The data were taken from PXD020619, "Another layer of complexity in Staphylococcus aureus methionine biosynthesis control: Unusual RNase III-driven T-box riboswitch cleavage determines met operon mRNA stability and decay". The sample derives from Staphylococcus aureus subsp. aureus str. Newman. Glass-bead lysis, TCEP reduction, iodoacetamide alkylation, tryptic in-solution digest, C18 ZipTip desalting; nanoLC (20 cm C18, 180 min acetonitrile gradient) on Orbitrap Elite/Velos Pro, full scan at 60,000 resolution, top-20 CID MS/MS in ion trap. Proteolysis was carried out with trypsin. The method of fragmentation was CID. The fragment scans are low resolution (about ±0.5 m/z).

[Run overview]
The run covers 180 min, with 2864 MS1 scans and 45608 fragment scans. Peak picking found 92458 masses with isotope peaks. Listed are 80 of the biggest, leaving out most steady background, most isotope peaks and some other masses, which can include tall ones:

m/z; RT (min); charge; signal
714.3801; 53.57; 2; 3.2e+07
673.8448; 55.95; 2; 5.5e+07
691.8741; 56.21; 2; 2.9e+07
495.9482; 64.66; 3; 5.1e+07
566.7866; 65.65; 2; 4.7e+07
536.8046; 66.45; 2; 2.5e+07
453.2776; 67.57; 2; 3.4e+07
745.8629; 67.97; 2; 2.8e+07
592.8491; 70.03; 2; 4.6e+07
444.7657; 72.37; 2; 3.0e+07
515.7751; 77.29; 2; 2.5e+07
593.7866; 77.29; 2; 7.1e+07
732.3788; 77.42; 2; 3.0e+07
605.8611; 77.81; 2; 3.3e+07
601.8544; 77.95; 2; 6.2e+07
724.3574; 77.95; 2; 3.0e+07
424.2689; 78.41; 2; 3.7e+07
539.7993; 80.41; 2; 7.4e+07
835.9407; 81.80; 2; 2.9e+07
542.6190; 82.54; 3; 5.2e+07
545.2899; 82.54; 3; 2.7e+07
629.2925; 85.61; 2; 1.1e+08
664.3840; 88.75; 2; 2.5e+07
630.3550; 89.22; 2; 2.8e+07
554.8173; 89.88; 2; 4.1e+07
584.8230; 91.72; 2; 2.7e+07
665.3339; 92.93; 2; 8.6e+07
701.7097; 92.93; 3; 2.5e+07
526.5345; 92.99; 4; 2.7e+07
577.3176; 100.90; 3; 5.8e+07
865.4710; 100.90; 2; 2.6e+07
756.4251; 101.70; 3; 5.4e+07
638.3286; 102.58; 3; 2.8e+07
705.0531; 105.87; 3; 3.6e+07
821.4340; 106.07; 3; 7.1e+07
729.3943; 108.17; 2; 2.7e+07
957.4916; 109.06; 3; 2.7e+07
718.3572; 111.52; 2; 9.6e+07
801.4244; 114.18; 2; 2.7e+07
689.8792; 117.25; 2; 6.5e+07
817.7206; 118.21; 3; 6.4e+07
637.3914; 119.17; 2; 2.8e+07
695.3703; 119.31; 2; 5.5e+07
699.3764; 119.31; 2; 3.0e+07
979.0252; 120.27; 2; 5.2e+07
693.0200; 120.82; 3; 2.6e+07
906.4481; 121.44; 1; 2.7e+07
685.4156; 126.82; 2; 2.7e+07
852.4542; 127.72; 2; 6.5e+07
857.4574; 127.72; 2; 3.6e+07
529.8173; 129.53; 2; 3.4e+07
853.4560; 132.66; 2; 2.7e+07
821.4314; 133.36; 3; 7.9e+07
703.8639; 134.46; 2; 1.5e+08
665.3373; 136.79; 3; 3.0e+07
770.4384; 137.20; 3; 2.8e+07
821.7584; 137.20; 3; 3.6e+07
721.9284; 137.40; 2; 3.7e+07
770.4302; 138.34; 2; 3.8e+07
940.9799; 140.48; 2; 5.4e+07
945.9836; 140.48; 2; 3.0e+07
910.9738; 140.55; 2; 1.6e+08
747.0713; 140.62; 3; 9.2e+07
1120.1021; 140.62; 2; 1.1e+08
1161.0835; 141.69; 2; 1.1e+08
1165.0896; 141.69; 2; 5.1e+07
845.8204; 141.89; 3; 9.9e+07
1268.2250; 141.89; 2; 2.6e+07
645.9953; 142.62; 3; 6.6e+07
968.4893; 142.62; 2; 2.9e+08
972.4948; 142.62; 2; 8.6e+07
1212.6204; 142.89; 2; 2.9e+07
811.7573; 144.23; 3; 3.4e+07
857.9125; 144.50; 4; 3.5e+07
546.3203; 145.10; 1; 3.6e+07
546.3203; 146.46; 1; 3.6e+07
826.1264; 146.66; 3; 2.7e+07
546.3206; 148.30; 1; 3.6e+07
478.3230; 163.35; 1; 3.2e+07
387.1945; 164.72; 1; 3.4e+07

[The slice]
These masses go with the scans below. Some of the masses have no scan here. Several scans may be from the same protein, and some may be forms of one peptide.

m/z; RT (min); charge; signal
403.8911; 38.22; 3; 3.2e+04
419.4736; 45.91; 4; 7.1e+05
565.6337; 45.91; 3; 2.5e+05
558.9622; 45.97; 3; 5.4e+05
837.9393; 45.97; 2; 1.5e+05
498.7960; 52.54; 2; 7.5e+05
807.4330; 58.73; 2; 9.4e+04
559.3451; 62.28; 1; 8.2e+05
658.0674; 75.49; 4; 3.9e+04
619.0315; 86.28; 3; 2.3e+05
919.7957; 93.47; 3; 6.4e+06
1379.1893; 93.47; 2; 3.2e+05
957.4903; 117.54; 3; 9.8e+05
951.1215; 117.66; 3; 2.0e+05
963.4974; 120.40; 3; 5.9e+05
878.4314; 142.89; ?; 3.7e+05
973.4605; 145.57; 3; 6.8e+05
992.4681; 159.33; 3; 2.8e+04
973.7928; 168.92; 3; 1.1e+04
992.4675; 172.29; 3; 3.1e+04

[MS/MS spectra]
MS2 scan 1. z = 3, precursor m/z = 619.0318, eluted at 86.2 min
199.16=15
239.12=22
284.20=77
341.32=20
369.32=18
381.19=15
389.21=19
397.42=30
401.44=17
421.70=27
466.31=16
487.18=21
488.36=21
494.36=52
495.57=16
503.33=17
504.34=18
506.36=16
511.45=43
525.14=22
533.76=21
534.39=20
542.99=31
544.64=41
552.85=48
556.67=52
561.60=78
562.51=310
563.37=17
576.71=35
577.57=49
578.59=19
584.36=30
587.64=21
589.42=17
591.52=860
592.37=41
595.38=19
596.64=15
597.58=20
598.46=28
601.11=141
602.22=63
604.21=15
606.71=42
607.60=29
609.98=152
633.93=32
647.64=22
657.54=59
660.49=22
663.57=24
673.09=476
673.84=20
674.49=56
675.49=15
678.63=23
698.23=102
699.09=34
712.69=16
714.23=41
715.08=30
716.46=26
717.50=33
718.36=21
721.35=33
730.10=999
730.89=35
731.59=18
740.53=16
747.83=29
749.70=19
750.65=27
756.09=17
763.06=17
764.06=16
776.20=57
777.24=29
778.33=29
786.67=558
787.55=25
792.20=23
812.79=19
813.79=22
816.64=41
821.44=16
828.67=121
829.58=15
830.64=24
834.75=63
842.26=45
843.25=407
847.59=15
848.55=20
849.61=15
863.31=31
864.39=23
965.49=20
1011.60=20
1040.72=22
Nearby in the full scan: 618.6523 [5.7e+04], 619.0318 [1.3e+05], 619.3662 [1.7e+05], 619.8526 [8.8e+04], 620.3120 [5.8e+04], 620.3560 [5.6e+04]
What it could be:
  AVLLNYPTNPTGVVLKR 0.90
From: Aminotransferase (NWMN_0919, A0A0H3K7A7)
Peaks accounted for: 591.52 y11 2+, 673.09 y12 2+, 730.10 y13 2+, 786.67 y14 2+, 843.25 y15 2+, 562.51 y15 3+, 284.20 b3, 397.42 b4, 511.45 b5, 674.49 b6, 675.49 b6 isotope

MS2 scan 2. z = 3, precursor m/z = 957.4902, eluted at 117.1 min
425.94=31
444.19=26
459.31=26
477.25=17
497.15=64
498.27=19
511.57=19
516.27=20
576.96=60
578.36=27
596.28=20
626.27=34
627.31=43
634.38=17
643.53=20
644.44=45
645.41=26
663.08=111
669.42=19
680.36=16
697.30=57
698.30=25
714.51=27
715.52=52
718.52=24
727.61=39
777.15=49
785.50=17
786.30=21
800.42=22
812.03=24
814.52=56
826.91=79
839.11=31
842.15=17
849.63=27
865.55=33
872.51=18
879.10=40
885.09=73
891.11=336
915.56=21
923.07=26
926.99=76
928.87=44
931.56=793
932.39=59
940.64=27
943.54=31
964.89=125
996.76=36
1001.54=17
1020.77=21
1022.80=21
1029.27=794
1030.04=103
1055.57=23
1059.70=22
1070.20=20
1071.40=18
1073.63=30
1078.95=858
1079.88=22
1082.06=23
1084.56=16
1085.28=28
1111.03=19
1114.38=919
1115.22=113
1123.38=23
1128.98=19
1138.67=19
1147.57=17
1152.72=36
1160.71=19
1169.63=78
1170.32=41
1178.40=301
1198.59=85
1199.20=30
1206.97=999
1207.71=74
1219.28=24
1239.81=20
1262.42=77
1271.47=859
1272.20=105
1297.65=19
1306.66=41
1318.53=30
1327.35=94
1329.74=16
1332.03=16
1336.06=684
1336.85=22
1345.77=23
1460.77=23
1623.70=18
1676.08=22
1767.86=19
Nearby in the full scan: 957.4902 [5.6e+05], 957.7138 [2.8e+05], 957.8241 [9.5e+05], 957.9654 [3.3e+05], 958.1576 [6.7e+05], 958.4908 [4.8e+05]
What it could be:
  SLEEGQAVEFEVVEGDRGPQAANVVKL 0.99
From: Cold shock protein CspA (cspA, Q7A2R8)
Peaks accounted for: 714.51 y7, 996.76 y10, 1152.72 y11, 663.08 y13 2+, 727.61 y14 2+, 777.15 y15 2+, 964.89 y18 2+, 1029.27 y19 2+, 1178.40 y22 2+, 1271.47 y24 2+, 1336.06 y25 2+, 459.31 b4, 644.44 b6, 715.52 b7, 814.52 b8, 943.54 b9, 1318.53 b12, 627.31 b6-NH3, 891.11 y17 2+ or y25 3+, 1078.95 b20 2+ or y20 2+, 1114.38 y21 2+ or b21 2+, 1206.97 y23 2+ or b23 2+

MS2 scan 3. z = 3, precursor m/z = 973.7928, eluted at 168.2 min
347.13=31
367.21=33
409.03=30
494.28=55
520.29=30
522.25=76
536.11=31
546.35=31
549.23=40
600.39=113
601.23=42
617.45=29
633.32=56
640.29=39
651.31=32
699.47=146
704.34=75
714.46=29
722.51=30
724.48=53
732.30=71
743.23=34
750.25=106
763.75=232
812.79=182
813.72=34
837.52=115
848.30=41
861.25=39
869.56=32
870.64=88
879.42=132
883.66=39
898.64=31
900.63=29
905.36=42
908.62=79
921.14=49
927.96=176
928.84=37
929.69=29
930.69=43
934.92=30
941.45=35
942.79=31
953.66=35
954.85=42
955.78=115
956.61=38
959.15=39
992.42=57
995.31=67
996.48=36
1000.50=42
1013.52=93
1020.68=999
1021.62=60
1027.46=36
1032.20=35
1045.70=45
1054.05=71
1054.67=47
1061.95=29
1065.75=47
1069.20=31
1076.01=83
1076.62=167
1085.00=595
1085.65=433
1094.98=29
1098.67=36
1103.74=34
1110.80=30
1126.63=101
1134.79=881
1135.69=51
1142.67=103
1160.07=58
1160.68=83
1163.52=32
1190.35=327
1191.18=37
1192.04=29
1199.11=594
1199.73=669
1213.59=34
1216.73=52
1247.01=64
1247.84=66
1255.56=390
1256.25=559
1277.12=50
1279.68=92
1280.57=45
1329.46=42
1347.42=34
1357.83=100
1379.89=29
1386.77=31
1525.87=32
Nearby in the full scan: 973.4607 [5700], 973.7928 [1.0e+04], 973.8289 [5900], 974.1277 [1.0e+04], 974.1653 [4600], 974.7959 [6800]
What it could be:
  GFGFIEVEGEN(deam)DVFVHFSAINQDGYK 0.45
  GFGFIEVEGENDVFVHFSAINQDGYK at M+1 0.40
The 1 Da shift has two readings: isotope or deamidation.
From: Cold shock protein CspA (cspA, Q7A2R8)
Fragments explained for the leading candidate: 367.21 y3, 724.48 y6, 837.52 y7, 1142.67 y10, 1279.68 y11, 1525.87 y13, 763.75 y13 2+, 812.79 y14 2+, 870.64 y15 2+, 927.96 y16 2+, 1020.68 y18 2+, 1085.65 y19 2+, 1134.79 y20 2+, 1199.73 y21 2+, 1256.25 y22 2+, 522.25 b5, 651.31 b6, 750.25 b7, 879.42 b8, 1098.67 b20 2+, 1076.62 y19-H2O 2+, 633.32 b6-H2O, 1280.57 y11 isotope

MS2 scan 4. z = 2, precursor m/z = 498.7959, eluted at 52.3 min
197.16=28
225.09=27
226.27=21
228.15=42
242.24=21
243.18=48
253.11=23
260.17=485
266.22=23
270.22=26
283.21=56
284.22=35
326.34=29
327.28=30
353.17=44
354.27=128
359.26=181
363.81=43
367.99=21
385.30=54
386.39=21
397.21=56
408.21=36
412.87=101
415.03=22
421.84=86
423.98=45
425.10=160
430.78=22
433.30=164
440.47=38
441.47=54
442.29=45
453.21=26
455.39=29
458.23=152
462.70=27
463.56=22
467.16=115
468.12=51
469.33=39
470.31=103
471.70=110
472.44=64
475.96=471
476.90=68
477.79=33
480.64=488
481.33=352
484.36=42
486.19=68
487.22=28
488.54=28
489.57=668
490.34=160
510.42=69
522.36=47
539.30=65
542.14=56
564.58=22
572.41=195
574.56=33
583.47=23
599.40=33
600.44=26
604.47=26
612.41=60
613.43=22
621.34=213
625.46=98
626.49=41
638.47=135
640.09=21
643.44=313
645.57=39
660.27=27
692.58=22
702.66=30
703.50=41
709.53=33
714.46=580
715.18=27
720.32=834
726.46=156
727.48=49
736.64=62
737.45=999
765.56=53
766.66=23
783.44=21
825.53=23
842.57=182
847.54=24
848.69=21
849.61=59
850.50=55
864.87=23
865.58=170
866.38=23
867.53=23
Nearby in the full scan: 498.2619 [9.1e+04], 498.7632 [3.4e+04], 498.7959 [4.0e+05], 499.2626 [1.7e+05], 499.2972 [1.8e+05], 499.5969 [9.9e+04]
What it could be:
  GPQAANVVKL 0.99
From: Cold shock protein CspA (cspA, Q7A2R8)
Peaks accounted for: 260.17 y2, 359.26 y3, 458.23 y4, 572.41 y5, 643.44 y6, 714.46 y7, 842.57 y8, 421.84 y8 2+, 470.31 y9 2+, 283.21 b3, 354.27 b4, 425.10 b5, 539.30 b6, 638.47 b7, 737.45 b8, 865.58 b9, 433.30 b9 2+, 242.24 y2-H2O, 243.18 y2-NH3, 625.46 y6-H2O, 825.53 y8-NH3, 266.22 b3-NH3, 408.21 b5-NH3, 621.34 b7-NH3, 847.54 b9-H2O, 489.57 p-H2O 2+, 866.38 b9 isotope

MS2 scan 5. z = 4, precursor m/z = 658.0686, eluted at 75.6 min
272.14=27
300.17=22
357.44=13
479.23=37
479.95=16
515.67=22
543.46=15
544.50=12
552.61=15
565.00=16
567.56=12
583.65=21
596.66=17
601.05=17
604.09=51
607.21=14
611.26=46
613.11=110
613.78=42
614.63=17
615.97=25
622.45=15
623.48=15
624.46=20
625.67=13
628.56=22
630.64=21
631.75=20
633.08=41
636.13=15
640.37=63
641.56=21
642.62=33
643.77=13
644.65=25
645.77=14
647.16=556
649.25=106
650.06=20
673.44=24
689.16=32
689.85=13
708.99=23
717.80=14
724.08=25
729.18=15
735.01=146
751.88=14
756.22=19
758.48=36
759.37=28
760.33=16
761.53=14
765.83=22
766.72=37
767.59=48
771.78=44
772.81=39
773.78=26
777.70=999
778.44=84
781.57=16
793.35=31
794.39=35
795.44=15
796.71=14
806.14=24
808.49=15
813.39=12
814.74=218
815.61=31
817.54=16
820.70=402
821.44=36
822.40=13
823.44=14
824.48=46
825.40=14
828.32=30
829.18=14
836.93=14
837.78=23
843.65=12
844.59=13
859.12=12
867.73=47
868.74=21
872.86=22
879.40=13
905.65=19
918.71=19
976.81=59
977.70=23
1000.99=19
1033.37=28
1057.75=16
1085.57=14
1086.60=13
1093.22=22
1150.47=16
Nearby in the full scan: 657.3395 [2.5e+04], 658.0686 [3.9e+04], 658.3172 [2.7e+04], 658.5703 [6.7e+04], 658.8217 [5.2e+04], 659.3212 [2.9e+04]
What it could be:
  (cam)-LEGAHLDYEKENSEHFNVEIAK 0.60
  LEGAH(cam)LDYEKENSEHFNVEIAK 0.10
Same sequence; the site is what is uncertain.
From: DNA-directed RNA polymerase subunit epsilon (rpoY, Q931U1), if the peptide is right
Fragments explained for the leading candidate: 673.44 y6, 708.99 y12 2+, 613.11 y15 3+, 735.01 y18 3+, 777.70 y20 3+, 300.17 b2, 793.35 b7, 647.16 b16-H2O 3+, 272.14 a2, 814.74 y21-H2O 3+ or y21-NH3 3+, 820.70 y7 or y21 3+

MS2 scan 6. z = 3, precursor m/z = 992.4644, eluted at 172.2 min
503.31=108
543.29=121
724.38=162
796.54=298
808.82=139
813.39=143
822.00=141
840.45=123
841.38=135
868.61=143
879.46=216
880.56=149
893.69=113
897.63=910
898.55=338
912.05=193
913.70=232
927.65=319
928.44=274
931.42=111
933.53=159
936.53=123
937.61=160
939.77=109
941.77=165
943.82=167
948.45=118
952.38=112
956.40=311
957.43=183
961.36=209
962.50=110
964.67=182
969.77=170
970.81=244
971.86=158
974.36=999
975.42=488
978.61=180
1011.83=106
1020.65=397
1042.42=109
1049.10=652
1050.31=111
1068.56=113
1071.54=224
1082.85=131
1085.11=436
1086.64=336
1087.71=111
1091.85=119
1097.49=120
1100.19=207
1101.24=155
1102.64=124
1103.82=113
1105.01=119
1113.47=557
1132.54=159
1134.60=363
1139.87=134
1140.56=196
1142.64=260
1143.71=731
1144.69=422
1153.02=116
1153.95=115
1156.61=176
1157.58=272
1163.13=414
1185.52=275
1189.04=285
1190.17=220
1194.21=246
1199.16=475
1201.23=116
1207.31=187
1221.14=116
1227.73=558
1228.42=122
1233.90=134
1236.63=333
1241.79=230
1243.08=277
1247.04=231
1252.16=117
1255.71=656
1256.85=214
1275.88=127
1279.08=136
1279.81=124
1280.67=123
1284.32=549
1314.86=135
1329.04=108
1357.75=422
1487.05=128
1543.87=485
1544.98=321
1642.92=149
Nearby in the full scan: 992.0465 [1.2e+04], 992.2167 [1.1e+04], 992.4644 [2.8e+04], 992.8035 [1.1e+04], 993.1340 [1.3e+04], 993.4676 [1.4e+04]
What it could be:
  (cam)-GFGFIEVEGENDVFVHFSAINQDGYK 0.65
  GFGFIEVEGENDVFVH(cam)FSAINQDGYK 0.05
Same sequence; the site is what is uncertain.
From: Cold shock protein CspA (cspA, Q7A2R8), if the peptide is right
Fragments explained for the leading candidate: 724.38 y6, 1142.64 y10, 1279.81 y11, 927.65 y16 2+, 1020.65 y18 2+, 1085.11 y19 2+, 1134.60 y20 2+, 1199.16 y21 2+, 1255.71 y22 2+, 1329.04 y23 2+, 1357.75 y24 2+, 936.53 b8, 1236.63 b11, 1280.67 y11 isotope

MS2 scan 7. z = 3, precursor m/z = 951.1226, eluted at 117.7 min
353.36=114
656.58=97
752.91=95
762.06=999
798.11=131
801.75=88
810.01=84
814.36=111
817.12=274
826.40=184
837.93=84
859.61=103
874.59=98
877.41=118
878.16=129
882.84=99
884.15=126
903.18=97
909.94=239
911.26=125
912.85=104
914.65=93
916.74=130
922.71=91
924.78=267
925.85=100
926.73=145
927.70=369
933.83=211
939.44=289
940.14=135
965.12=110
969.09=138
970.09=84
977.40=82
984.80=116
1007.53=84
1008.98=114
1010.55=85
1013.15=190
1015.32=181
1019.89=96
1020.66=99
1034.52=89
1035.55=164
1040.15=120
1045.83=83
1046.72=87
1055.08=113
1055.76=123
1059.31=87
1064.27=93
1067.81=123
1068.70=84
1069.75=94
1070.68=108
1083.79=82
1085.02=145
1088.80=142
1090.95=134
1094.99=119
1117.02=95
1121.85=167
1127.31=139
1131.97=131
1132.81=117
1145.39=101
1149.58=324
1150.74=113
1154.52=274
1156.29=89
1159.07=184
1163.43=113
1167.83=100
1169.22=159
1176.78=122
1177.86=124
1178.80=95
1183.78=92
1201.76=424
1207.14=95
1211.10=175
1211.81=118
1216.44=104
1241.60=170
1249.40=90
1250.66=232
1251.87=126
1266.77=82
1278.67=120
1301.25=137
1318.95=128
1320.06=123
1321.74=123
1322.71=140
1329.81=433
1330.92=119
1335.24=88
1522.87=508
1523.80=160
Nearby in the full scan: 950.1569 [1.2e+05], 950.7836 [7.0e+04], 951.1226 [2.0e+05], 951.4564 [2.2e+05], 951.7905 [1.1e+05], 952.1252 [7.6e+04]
What it could be:
  SK(+8)EIGTFETSIQPFEDC(cam)C(cam)TIFTPK(+8) 0.90
From: Probable tRNA sulfurtransferase (thiI, A6QHP9)
Peaks accounted for: 874.59 y7, 1034.52 y8, 1149.58 y9, 1278.67 y10, 1522.87 y12, 762.06 y12 2+, 882.84 y14 2+, 1201.76 b11, 1329.81 b12, 1069.75 b18 2+, 1176.78 b20 2+, 1070.68 b10-H2O, 353.36 y3 or b3, 1150.74 y9 isotope, 1330.92 b12 isotope, 1523.80 y12 isotope

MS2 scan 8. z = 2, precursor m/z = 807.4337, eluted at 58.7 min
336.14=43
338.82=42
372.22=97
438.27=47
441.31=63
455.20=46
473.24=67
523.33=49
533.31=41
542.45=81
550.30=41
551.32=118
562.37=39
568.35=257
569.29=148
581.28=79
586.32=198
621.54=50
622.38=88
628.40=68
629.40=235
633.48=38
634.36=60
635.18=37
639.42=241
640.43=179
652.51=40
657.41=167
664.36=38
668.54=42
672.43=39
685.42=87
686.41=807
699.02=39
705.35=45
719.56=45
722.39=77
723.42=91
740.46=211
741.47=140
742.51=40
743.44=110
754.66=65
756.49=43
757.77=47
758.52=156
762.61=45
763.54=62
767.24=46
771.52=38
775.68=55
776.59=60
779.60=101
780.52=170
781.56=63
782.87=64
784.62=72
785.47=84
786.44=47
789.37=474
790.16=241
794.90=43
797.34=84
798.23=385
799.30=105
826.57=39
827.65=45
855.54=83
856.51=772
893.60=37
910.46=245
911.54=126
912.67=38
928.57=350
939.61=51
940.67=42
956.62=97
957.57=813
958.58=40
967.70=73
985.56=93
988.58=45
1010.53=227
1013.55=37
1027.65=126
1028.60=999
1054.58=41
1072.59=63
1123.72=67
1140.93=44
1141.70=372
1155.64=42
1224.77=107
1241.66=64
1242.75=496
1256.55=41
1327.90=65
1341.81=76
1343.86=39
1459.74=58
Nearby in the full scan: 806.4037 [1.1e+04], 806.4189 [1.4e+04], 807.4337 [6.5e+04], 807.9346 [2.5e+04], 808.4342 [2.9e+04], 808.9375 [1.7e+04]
What it could be:
  TGNVTLATGIGSTTANK(+8) 0.99
From: Clumping factor A (clfA, Q53653)
Peaks accounted for: 441.31 y4, 542.45 y5, 629.40 y6, 686.41 y7, 856.51 y9, 957.57 y10, 1028.60 y11, 1141.70 y12, 1242.75 y13, 1341.81 y14, 372.22 b4, 473.24 b5, 586.32 b6, 657.41 b7, 758.52 b8, 928.57 b10, 985.56 b11, 1072.59 b12, 1459.74 b16, 939.61 y10-H2O, 1010.53 y11-H2O, 1123.72 y12-H2O, 1224.77 y13-H2O, 455.20 b5-H2O, 568.35 b6-H2O, 639.42 b7-H2O, 740.46 b8-H2O, 910.46 b10-H2O, 1054.58 b12-H2O, 1155.64 b13-H2O, 798.23 p-H2O 2+, 958.58 y10 isotope

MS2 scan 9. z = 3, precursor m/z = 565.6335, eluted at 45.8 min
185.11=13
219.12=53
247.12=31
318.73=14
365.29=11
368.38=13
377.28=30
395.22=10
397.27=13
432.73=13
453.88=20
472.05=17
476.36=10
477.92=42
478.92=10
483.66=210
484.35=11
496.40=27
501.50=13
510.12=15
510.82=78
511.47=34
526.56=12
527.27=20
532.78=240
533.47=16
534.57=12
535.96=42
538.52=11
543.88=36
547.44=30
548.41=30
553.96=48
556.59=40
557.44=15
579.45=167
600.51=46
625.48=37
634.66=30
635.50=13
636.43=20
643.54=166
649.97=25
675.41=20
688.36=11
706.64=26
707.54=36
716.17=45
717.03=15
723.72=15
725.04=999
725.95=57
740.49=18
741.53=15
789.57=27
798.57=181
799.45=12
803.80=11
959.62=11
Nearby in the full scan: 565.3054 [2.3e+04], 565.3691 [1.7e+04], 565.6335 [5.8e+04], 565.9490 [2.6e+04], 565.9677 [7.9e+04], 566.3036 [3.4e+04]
What it could be:
  VFYQHNR(+10)DEVIVR(+10) 0.99
From: DNA-directed RNA polymerase subunit epsilon (rpoY, Q931U1)
Peaks accounted for: 496.40 y4, 625.48 y5, 453.88 y7 2+, 510.82 y8 2+, 579.45 y9 2+, 643.54 y10 2+, 725.04 y11 2+, 483.66 y11 3+, 798.57 y12 2+, 532.78 y12 3+, 247.12 b2, 675.41 b5, 535.96 b8 2+, 600.51 b9 2+, 649.97 b10 2+, 706.64 b11 2+, 219.12 a2

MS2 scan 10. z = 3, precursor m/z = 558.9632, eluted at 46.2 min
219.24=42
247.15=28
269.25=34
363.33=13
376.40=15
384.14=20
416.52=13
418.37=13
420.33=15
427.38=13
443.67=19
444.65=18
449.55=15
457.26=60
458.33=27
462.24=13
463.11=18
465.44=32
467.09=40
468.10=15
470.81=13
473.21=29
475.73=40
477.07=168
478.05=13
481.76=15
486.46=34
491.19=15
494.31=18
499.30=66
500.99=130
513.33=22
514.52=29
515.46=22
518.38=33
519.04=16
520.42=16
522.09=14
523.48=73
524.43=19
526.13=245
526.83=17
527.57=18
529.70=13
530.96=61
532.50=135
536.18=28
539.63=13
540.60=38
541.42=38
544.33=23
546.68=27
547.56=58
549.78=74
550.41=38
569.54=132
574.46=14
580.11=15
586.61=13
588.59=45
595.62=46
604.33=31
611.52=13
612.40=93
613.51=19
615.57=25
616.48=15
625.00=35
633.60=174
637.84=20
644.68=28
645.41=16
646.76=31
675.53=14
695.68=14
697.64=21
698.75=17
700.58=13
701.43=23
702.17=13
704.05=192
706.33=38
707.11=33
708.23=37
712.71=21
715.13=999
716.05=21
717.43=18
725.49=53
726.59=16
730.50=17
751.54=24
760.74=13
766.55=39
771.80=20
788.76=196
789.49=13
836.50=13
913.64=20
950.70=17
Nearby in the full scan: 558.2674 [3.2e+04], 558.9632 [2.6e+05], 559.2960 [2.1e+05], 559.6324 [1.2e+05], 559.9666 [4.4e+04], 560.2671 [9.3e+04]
Compared with scan 9, this peptide measures about 20.01 Da lighter. Shared peaks include that scan's b2. Shifted by that mass, divided by the ion's charge: that scan's y8 2+ to 500.99, y9 2+ to 569.54, y10 2+ to 633.60, y11 2+ to 715.13, y11 3+ to 477.07.
What it could be:
  VFYQHNRDEVIVR 0.99
From: DNA-directed RNA polymerase subunit epsilon (rpoY, Q931U1)
Peaks accounted for: 486.46 y4, 500.99 y8 2+, 569.54 y9 2+, 633.60 y10 2+, 715.13 y11 2+, 477.07 y11 3+, 788.76 y12 2+, 526.13 y12 3+, 247.15 b2, 473.21 b7 2+, 701.43 b11 2+, 219.24 a2

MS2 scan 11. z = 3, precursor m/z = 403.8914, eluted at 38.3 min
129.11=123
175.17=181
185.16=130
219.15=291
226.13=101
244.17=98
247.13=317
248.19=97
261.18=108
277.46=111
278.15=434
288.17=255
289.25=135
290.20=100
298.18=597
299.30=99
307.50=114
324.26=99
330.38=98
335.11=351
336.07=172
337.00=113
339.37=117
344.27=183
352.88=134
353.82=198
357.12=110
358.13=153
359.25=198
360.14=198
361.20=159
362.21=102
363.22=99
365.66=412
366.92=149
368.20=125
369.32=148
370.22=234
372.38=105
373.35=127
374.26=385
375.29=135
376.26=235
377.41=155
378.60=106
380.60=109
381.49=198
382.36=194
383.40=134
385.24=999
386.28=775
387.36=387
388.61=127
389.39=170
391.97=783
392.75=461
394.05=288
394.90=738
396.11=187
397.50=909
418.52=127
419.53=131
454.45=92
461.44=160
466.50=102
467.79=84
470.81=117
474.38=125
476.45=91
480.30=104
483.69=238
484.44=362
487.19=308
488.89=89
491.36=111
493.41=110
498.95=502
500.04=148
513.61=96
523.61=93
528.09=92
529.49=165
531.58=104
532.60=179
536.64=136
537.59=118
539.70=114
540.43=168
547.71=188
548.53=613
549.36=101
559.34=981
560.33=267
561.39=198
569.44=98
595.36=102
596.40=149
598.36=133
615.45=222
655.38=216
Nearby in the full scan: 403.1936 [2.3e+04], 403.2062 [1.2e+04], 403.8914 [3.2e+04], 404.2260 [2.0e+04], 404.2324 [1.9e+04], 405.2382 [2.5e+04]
What it could be:
  DKHVDQLLNK 0.99
From: RGD-containing lipoprotein (rlp, A0A0H3KA58)
Peaks accounted for: 261.18 y2, 374.26 y3, 487.19 y4, 615.45 y5, 480.30 b4, 595.36 b5, 298.18 b5 2+, 365.66 y6 2+ or y9 3+, 375.29 y3 isotope

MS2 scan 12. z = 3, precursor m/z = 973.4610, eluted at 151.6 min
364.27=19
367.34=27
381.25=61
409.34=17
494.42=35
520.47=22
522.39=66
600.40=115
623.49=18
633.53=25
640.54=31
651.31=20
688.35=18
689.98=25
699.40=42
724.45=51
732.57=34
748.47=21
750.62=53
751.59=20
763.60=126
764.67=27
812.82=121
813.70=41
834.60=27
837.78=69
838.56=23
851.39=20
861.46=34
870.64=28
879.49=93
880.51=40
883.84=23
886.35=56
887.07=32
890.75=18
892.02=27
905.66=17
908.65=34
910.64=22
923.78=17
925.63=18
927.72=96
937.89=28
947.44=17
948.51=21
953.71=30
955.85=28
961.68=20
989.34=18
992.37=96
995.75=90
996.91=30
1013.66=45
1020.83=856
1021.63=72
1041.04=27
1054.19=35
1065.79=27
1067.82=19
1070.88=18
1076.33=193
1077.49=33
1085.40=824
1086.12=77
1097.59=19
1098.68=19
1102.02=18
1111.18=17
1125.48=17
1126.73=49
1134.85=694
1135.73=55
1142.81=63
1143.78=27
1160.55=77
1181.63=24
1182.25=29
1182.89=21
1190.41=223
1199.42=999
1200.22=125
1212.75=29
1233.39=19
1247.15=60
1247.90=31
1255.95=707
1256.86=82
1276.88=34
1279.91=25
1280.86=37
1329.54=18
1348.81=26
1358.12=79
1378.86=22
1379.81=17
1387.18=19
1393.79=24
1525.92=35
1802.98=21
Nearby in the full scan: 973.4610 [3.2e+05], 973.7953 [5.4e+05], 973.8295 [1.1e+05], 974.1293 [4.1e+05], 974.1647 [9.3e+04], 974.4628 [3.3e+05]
What it could be:
  GFGFIEVEGENDVFVHFSAINQDGYK 0.99
From: Cold shock protein CspA (cspA, Q7A2R8)
Peaks accounted for: 367.34 y3, 724.45 y6, 908.65 y8, 995.75 y9, 1142.81 y10, 1279.91 y11, 640.54 y11 2+, 1378.86 y12, 1525.92 y13, 763.60 y13 2+, 870.64 y15 2+, 927.72 y16 2+, 992.37 y17 2+, 1020.83 y18 2+, 1085.40 y19 2+, 1134.85 y20 2+, 1199.42 y21 2+, 1255.95 y22 2+, 1358.12 y24 2+, 522.39 b5, 750.62 b7, 879.49 b8, 1065.79 b10, 1393.79 b13, 1076.33 y19-H2O 2+, 1190.41 y21-H2O 2+, 633.53 b6-H2O, 732.57 b7-H2O, 751.59 b7 isotope, 880.51 b8 isotope, 996.91 y9 isotope, 1143.78 y10 isotope, 1379.81 y12 isotope

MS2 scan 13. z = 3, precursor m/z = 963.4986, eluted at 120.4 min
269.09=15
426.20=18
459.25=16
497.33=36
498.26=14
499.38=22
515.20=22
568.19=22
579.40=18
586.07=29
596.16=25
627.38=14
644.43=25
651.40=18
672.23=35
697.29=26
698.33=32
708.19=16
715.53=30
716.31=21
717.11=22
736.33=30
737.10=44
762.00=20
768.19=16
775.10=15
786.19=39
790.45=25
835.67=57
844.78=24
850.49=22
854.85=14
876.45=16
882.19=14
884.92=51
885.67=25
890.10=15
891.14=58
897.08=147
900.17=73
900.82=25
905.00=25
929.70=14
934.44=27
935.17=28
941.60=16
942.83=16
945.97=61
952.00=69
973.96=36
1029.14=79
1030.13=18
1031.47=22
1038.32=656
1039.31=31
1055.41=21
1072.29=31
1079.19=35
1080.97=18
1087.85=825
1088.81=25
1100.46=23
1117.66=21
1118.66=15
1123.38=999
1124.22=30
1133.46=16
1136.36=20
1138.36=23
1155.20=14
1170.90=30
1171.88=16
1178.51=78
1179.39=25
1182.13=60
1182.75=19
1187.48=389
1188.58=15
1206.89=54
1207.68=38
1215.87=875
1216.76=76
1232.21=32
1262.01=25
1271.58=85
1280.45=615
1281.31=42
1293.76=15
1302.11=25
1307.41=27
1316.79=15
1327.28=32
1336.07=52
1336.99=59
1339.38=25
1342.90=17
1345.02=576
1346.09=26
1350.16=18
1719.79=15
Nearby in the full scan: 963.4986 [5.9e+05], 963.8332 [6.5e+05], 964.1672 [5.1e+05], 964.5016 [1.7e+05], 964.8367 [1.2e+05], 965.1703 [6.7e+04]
Compared with scan 2, this peptide measures about 18.03 Da heavier. The peaks in common include scan 2's b6. Shifted by that mass, divided by the ion's charge: scan 2's y11 to 1170.90, y14 2+ to 736.33, y19 2+ to 1038.32, y22 2+ to 1187.48, y24 2+ to 1280.45.
What it could be:
  SLEEGQAVEFEVVEGDR(+10)GPQAANVVK(+8)L 0.99
From: Cold shock protein CspA (cspA, Q7A2R8)
Peaks accounted for: 850.49 y8, 1170.90 y11, 736.33 y14 2+, 835.67 y16 2+, 900.17 y17 2+, 1038.32 y19 2+, 1087.85 y20 2+, 1123.38 y21 2+, 1187.48 y22 2+, 1215.87 y23 2+, 1280.45 y24 2+, 1345.02 y25 2+, 897.08 y25 3+, 644.43 b6, 697.29 b7-H2O, 698.33 b7-NH3, 1271.58 y24-H2O 2+ or y24-NH3 2+, 1171.88 y11 isotope

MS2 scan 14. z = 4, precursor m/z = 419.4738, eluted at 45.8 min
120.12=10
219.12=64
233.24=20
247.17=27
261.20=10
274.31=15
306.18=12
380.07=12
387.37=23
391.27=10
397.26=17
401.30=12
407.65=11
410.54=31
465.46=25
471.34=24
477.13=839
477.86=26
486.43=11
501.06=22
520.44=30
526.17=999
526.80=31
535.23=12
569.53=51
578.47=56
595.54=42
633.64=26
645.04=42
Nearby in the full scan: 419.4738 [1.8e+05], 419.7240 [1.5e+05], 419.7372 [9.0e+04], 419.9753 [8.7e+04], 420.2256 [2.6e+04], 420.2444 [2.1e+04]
The same neutral mass as scan 10, in a different charge state and at about the same time. Shared peaks include that scan's b2, y9 2+, y10 2+, y11 3+ and y12 3+.
What it could be:
  VFYQHNRDEVIVR 0.99
From: DNA-directed RNA polymerase subunit epsilon (rpoY, Q931U1)
Peaks accounted for: 387.37 y3, 569.53 y9 2+, 633.64 y10 2+, 477.13 y11 3+, 526.17 y12 3+, 247.17 b2, 595.54 b9 2+, 645.04 b10 2+, 120.12 Imm-F

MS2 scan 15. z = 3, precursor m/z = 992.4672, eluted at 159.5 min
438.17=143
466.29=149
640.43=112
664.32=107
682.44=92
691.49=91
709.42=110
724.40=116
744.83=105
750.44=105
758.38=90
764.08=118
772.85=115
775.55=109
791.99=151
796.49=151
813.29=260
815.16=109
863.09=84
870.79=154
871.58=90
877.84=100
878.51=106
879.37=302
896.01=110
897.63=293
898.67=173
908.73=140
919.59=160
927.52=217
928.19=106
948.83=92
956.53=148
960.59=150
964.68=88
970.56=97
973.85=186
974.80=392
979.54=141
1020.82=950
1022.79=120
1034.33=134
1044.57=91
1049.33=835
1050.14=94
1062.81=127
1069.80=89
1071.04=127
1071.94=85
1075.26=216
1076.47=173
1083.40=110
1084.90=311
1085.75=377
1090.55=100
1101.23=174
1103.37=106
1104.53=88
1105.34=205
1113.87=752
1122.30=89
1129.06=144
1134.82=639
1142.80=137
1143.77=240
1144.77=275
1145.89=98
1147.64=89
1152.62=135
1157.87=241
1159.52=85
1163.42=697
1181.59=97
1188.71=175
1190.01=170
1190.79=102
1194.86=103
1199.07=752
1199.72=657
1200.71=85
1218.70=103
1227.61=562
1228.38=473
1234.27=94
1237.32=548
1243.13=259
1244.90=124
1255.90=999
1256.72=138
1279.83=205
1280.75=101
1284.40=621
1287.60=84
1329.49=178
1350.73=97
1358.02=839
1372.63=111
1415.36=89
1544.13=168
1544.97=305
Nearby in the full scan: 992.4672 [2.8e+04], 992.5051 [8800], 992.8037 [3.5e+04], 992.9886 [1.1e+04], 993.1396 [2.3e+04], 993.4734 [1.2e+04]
Relative to scan 12, the neutral mass is about 57.02 Da heavier. Recurring here: that scan's y6, y16 2+, y18 2+, y20 2+, y21 2+, y22 2+ and y24 2+.
What it could be:
  (cam)-GFGFIEVEGENDVFVHFSAINQDGYK 0.75
  GFGFIEVEGE(cam)NDVFVHFSAINQDGYK 0.10
Same sequence; the site is what is uncertain.
From: Cold shock protein CspA (cspA, Q7A2R8)
Fragments explained for the leading candidate: 724.40 y6, 927.52 y16 2+, 1020.82 y18 2+, 1084.90 y19 2+, 1134.82 y20 2+, 1199.07 y21 2+, 1255.90 y22 2+, 1358.02 y24 2+, 466.29 b4, 1415.36 b25 2+

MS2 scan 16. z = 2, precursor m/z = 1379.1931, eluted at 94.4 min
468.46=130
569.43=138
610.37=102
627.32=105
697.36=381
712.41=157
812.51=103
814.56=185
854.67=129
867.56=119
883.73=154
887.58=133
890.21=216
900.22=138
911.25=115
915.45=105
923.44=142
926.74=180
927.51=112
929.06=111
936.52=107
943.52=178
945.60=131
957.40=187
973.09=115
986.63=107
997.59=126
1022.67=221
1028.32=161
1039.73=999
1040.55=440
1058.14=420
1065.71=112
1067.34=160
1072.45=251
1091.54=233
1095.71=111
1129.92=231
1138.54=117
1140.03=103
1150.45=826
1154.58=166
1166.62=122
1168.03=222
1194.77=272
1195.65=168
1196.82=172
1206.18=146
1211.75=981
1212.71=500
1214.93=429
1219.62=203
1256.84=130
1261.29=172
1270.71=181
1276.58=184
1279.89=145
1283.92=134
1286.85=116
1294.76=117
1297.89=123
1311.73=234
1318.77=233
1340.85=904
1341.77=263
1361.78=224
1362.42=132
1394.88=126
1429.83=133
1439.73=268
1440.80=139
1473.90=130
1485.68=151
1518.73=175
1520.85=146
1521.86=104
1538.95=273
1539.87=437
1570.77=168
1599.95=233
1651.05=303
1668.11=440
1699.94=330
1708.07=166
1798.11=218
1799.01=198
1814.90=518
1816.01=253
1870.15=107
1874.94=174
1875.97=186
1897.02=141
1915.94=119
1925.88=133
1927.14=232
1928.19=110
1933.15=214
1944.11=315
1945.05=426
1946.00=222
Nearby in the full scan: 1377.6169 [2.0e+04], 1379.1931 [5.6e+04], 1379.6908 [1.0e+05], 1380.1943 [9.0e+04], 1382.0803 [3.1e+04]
Compared with scan 2, the neutral mass is about 113.08 Da lighter. Recurring here: scan 2's b8, b9 and b12. Moved by the same mass, divided by the ion's charge: that scan's y10 to 883.73 (y9 here), y11 to 1039.73 (y10 here), y24 2+ to 1214.93 (y23 2+ here).
What it could be:
  SLEEGQAVEFEVVEGDRGPQAANVVK 0.99
From: Cold shock protein CspA (cspA, Q7A2R8)
Peaks accounted for: 883.73 y9, 1039.73 y10, 1211.75 y12, 1340.85 y13, 1439.73 y14, 1538.95 y15, 1668.11 y16, 1814.90 y17, 1944.11 y18, 1214.93 y23 2+, 814.56 b8, 943.52 b9, 1219.62 b11, 1318.77 b12, 1874.94 b17, 1194.77 y12-NH3, 627.32 b6-NH3, 697.36 b7-H2O, 915.45 a9, 1150.45 y22 2+ or b22 2+, 1040.55 y10 isotope, 1195.65 y12-NH3 isotope, 1212.71 y12 isotope, 1341.77 y13 isotope, 1440.80 y14 isotope, 1816.01 y17 isotope, 1875.97 b17 isotope, 1945.05 y18 isotope

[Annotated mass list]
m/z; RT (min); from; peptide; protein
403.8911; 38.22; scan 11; DKHVDQLLNK; rlp
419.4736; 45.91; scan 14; VFYQHNRDEVIVR; rpoY
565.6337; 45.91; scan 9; VFYQHNR(+10)DEVIVR(+10); rpoY
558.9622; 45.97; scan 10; VFYQHNRDEVIVR; rpoY
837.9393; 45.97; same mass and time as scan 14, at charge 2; VFYQHNRDEVIVR; rpoY
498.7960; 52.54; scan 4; GPQAANVVKL; cspA
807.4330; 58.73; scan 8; TGNVTLATGIGSTTANK(+8); clfA
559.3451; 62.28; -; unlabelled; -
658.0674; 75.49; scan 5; (cam)-LEGAHLDYEKENSEHFNVEIAK (uncertain); rpoY, if the peptide is right
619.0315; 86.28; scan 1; AVLLNYPTNPTGVVLKR; Aminotransferase (A0A0H3K7A7)
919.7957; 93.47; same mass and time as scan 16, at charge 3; SLEEGQAVEFEVVEGDRGPQAANVVK; cspA
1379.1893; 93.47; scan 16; SLEEGQAVEFEVVEGDRGPQAANVVK; cspA
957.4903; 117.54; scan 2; SLEEGQAVEFEVVEGDRGPQAANVVKL; cspA
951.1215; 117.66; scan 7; SK(+8)EIGTFETSIQPFEDC(cam)C(cam)TIFTPK(+8); thiI
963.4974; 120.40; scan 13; SLEEGQAVEFEVVEGDR(+10)GPQAANVVK(+8)L; cspA
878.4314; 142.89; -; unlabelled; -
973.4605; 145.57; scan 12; GFGFIEVEGENDVFVHFSAINQDGYK; cspA
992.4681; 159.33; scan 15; (cam)-GFGFIEVEGENDVFVHFSAINQDGYK (site uncertain); cspA
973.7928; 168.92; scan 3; GFGFIEVEGEN(deam)DVFVHFSAINQDGYK (uncertain); cspA
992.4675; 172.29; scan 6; (cam)-GFGFIEVEGENDVFVHFSAINQDGYK (uncertain); cspA, if the peptide is right

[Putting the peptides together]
- Scans 2, 3, 4, 12, 13, 15 and 16: 4 peptides of Cold shock protein CspA (cspA, Q7A2R8). These scans cover residues 14-66 of its 66 residues. Scan 6 may belong here too.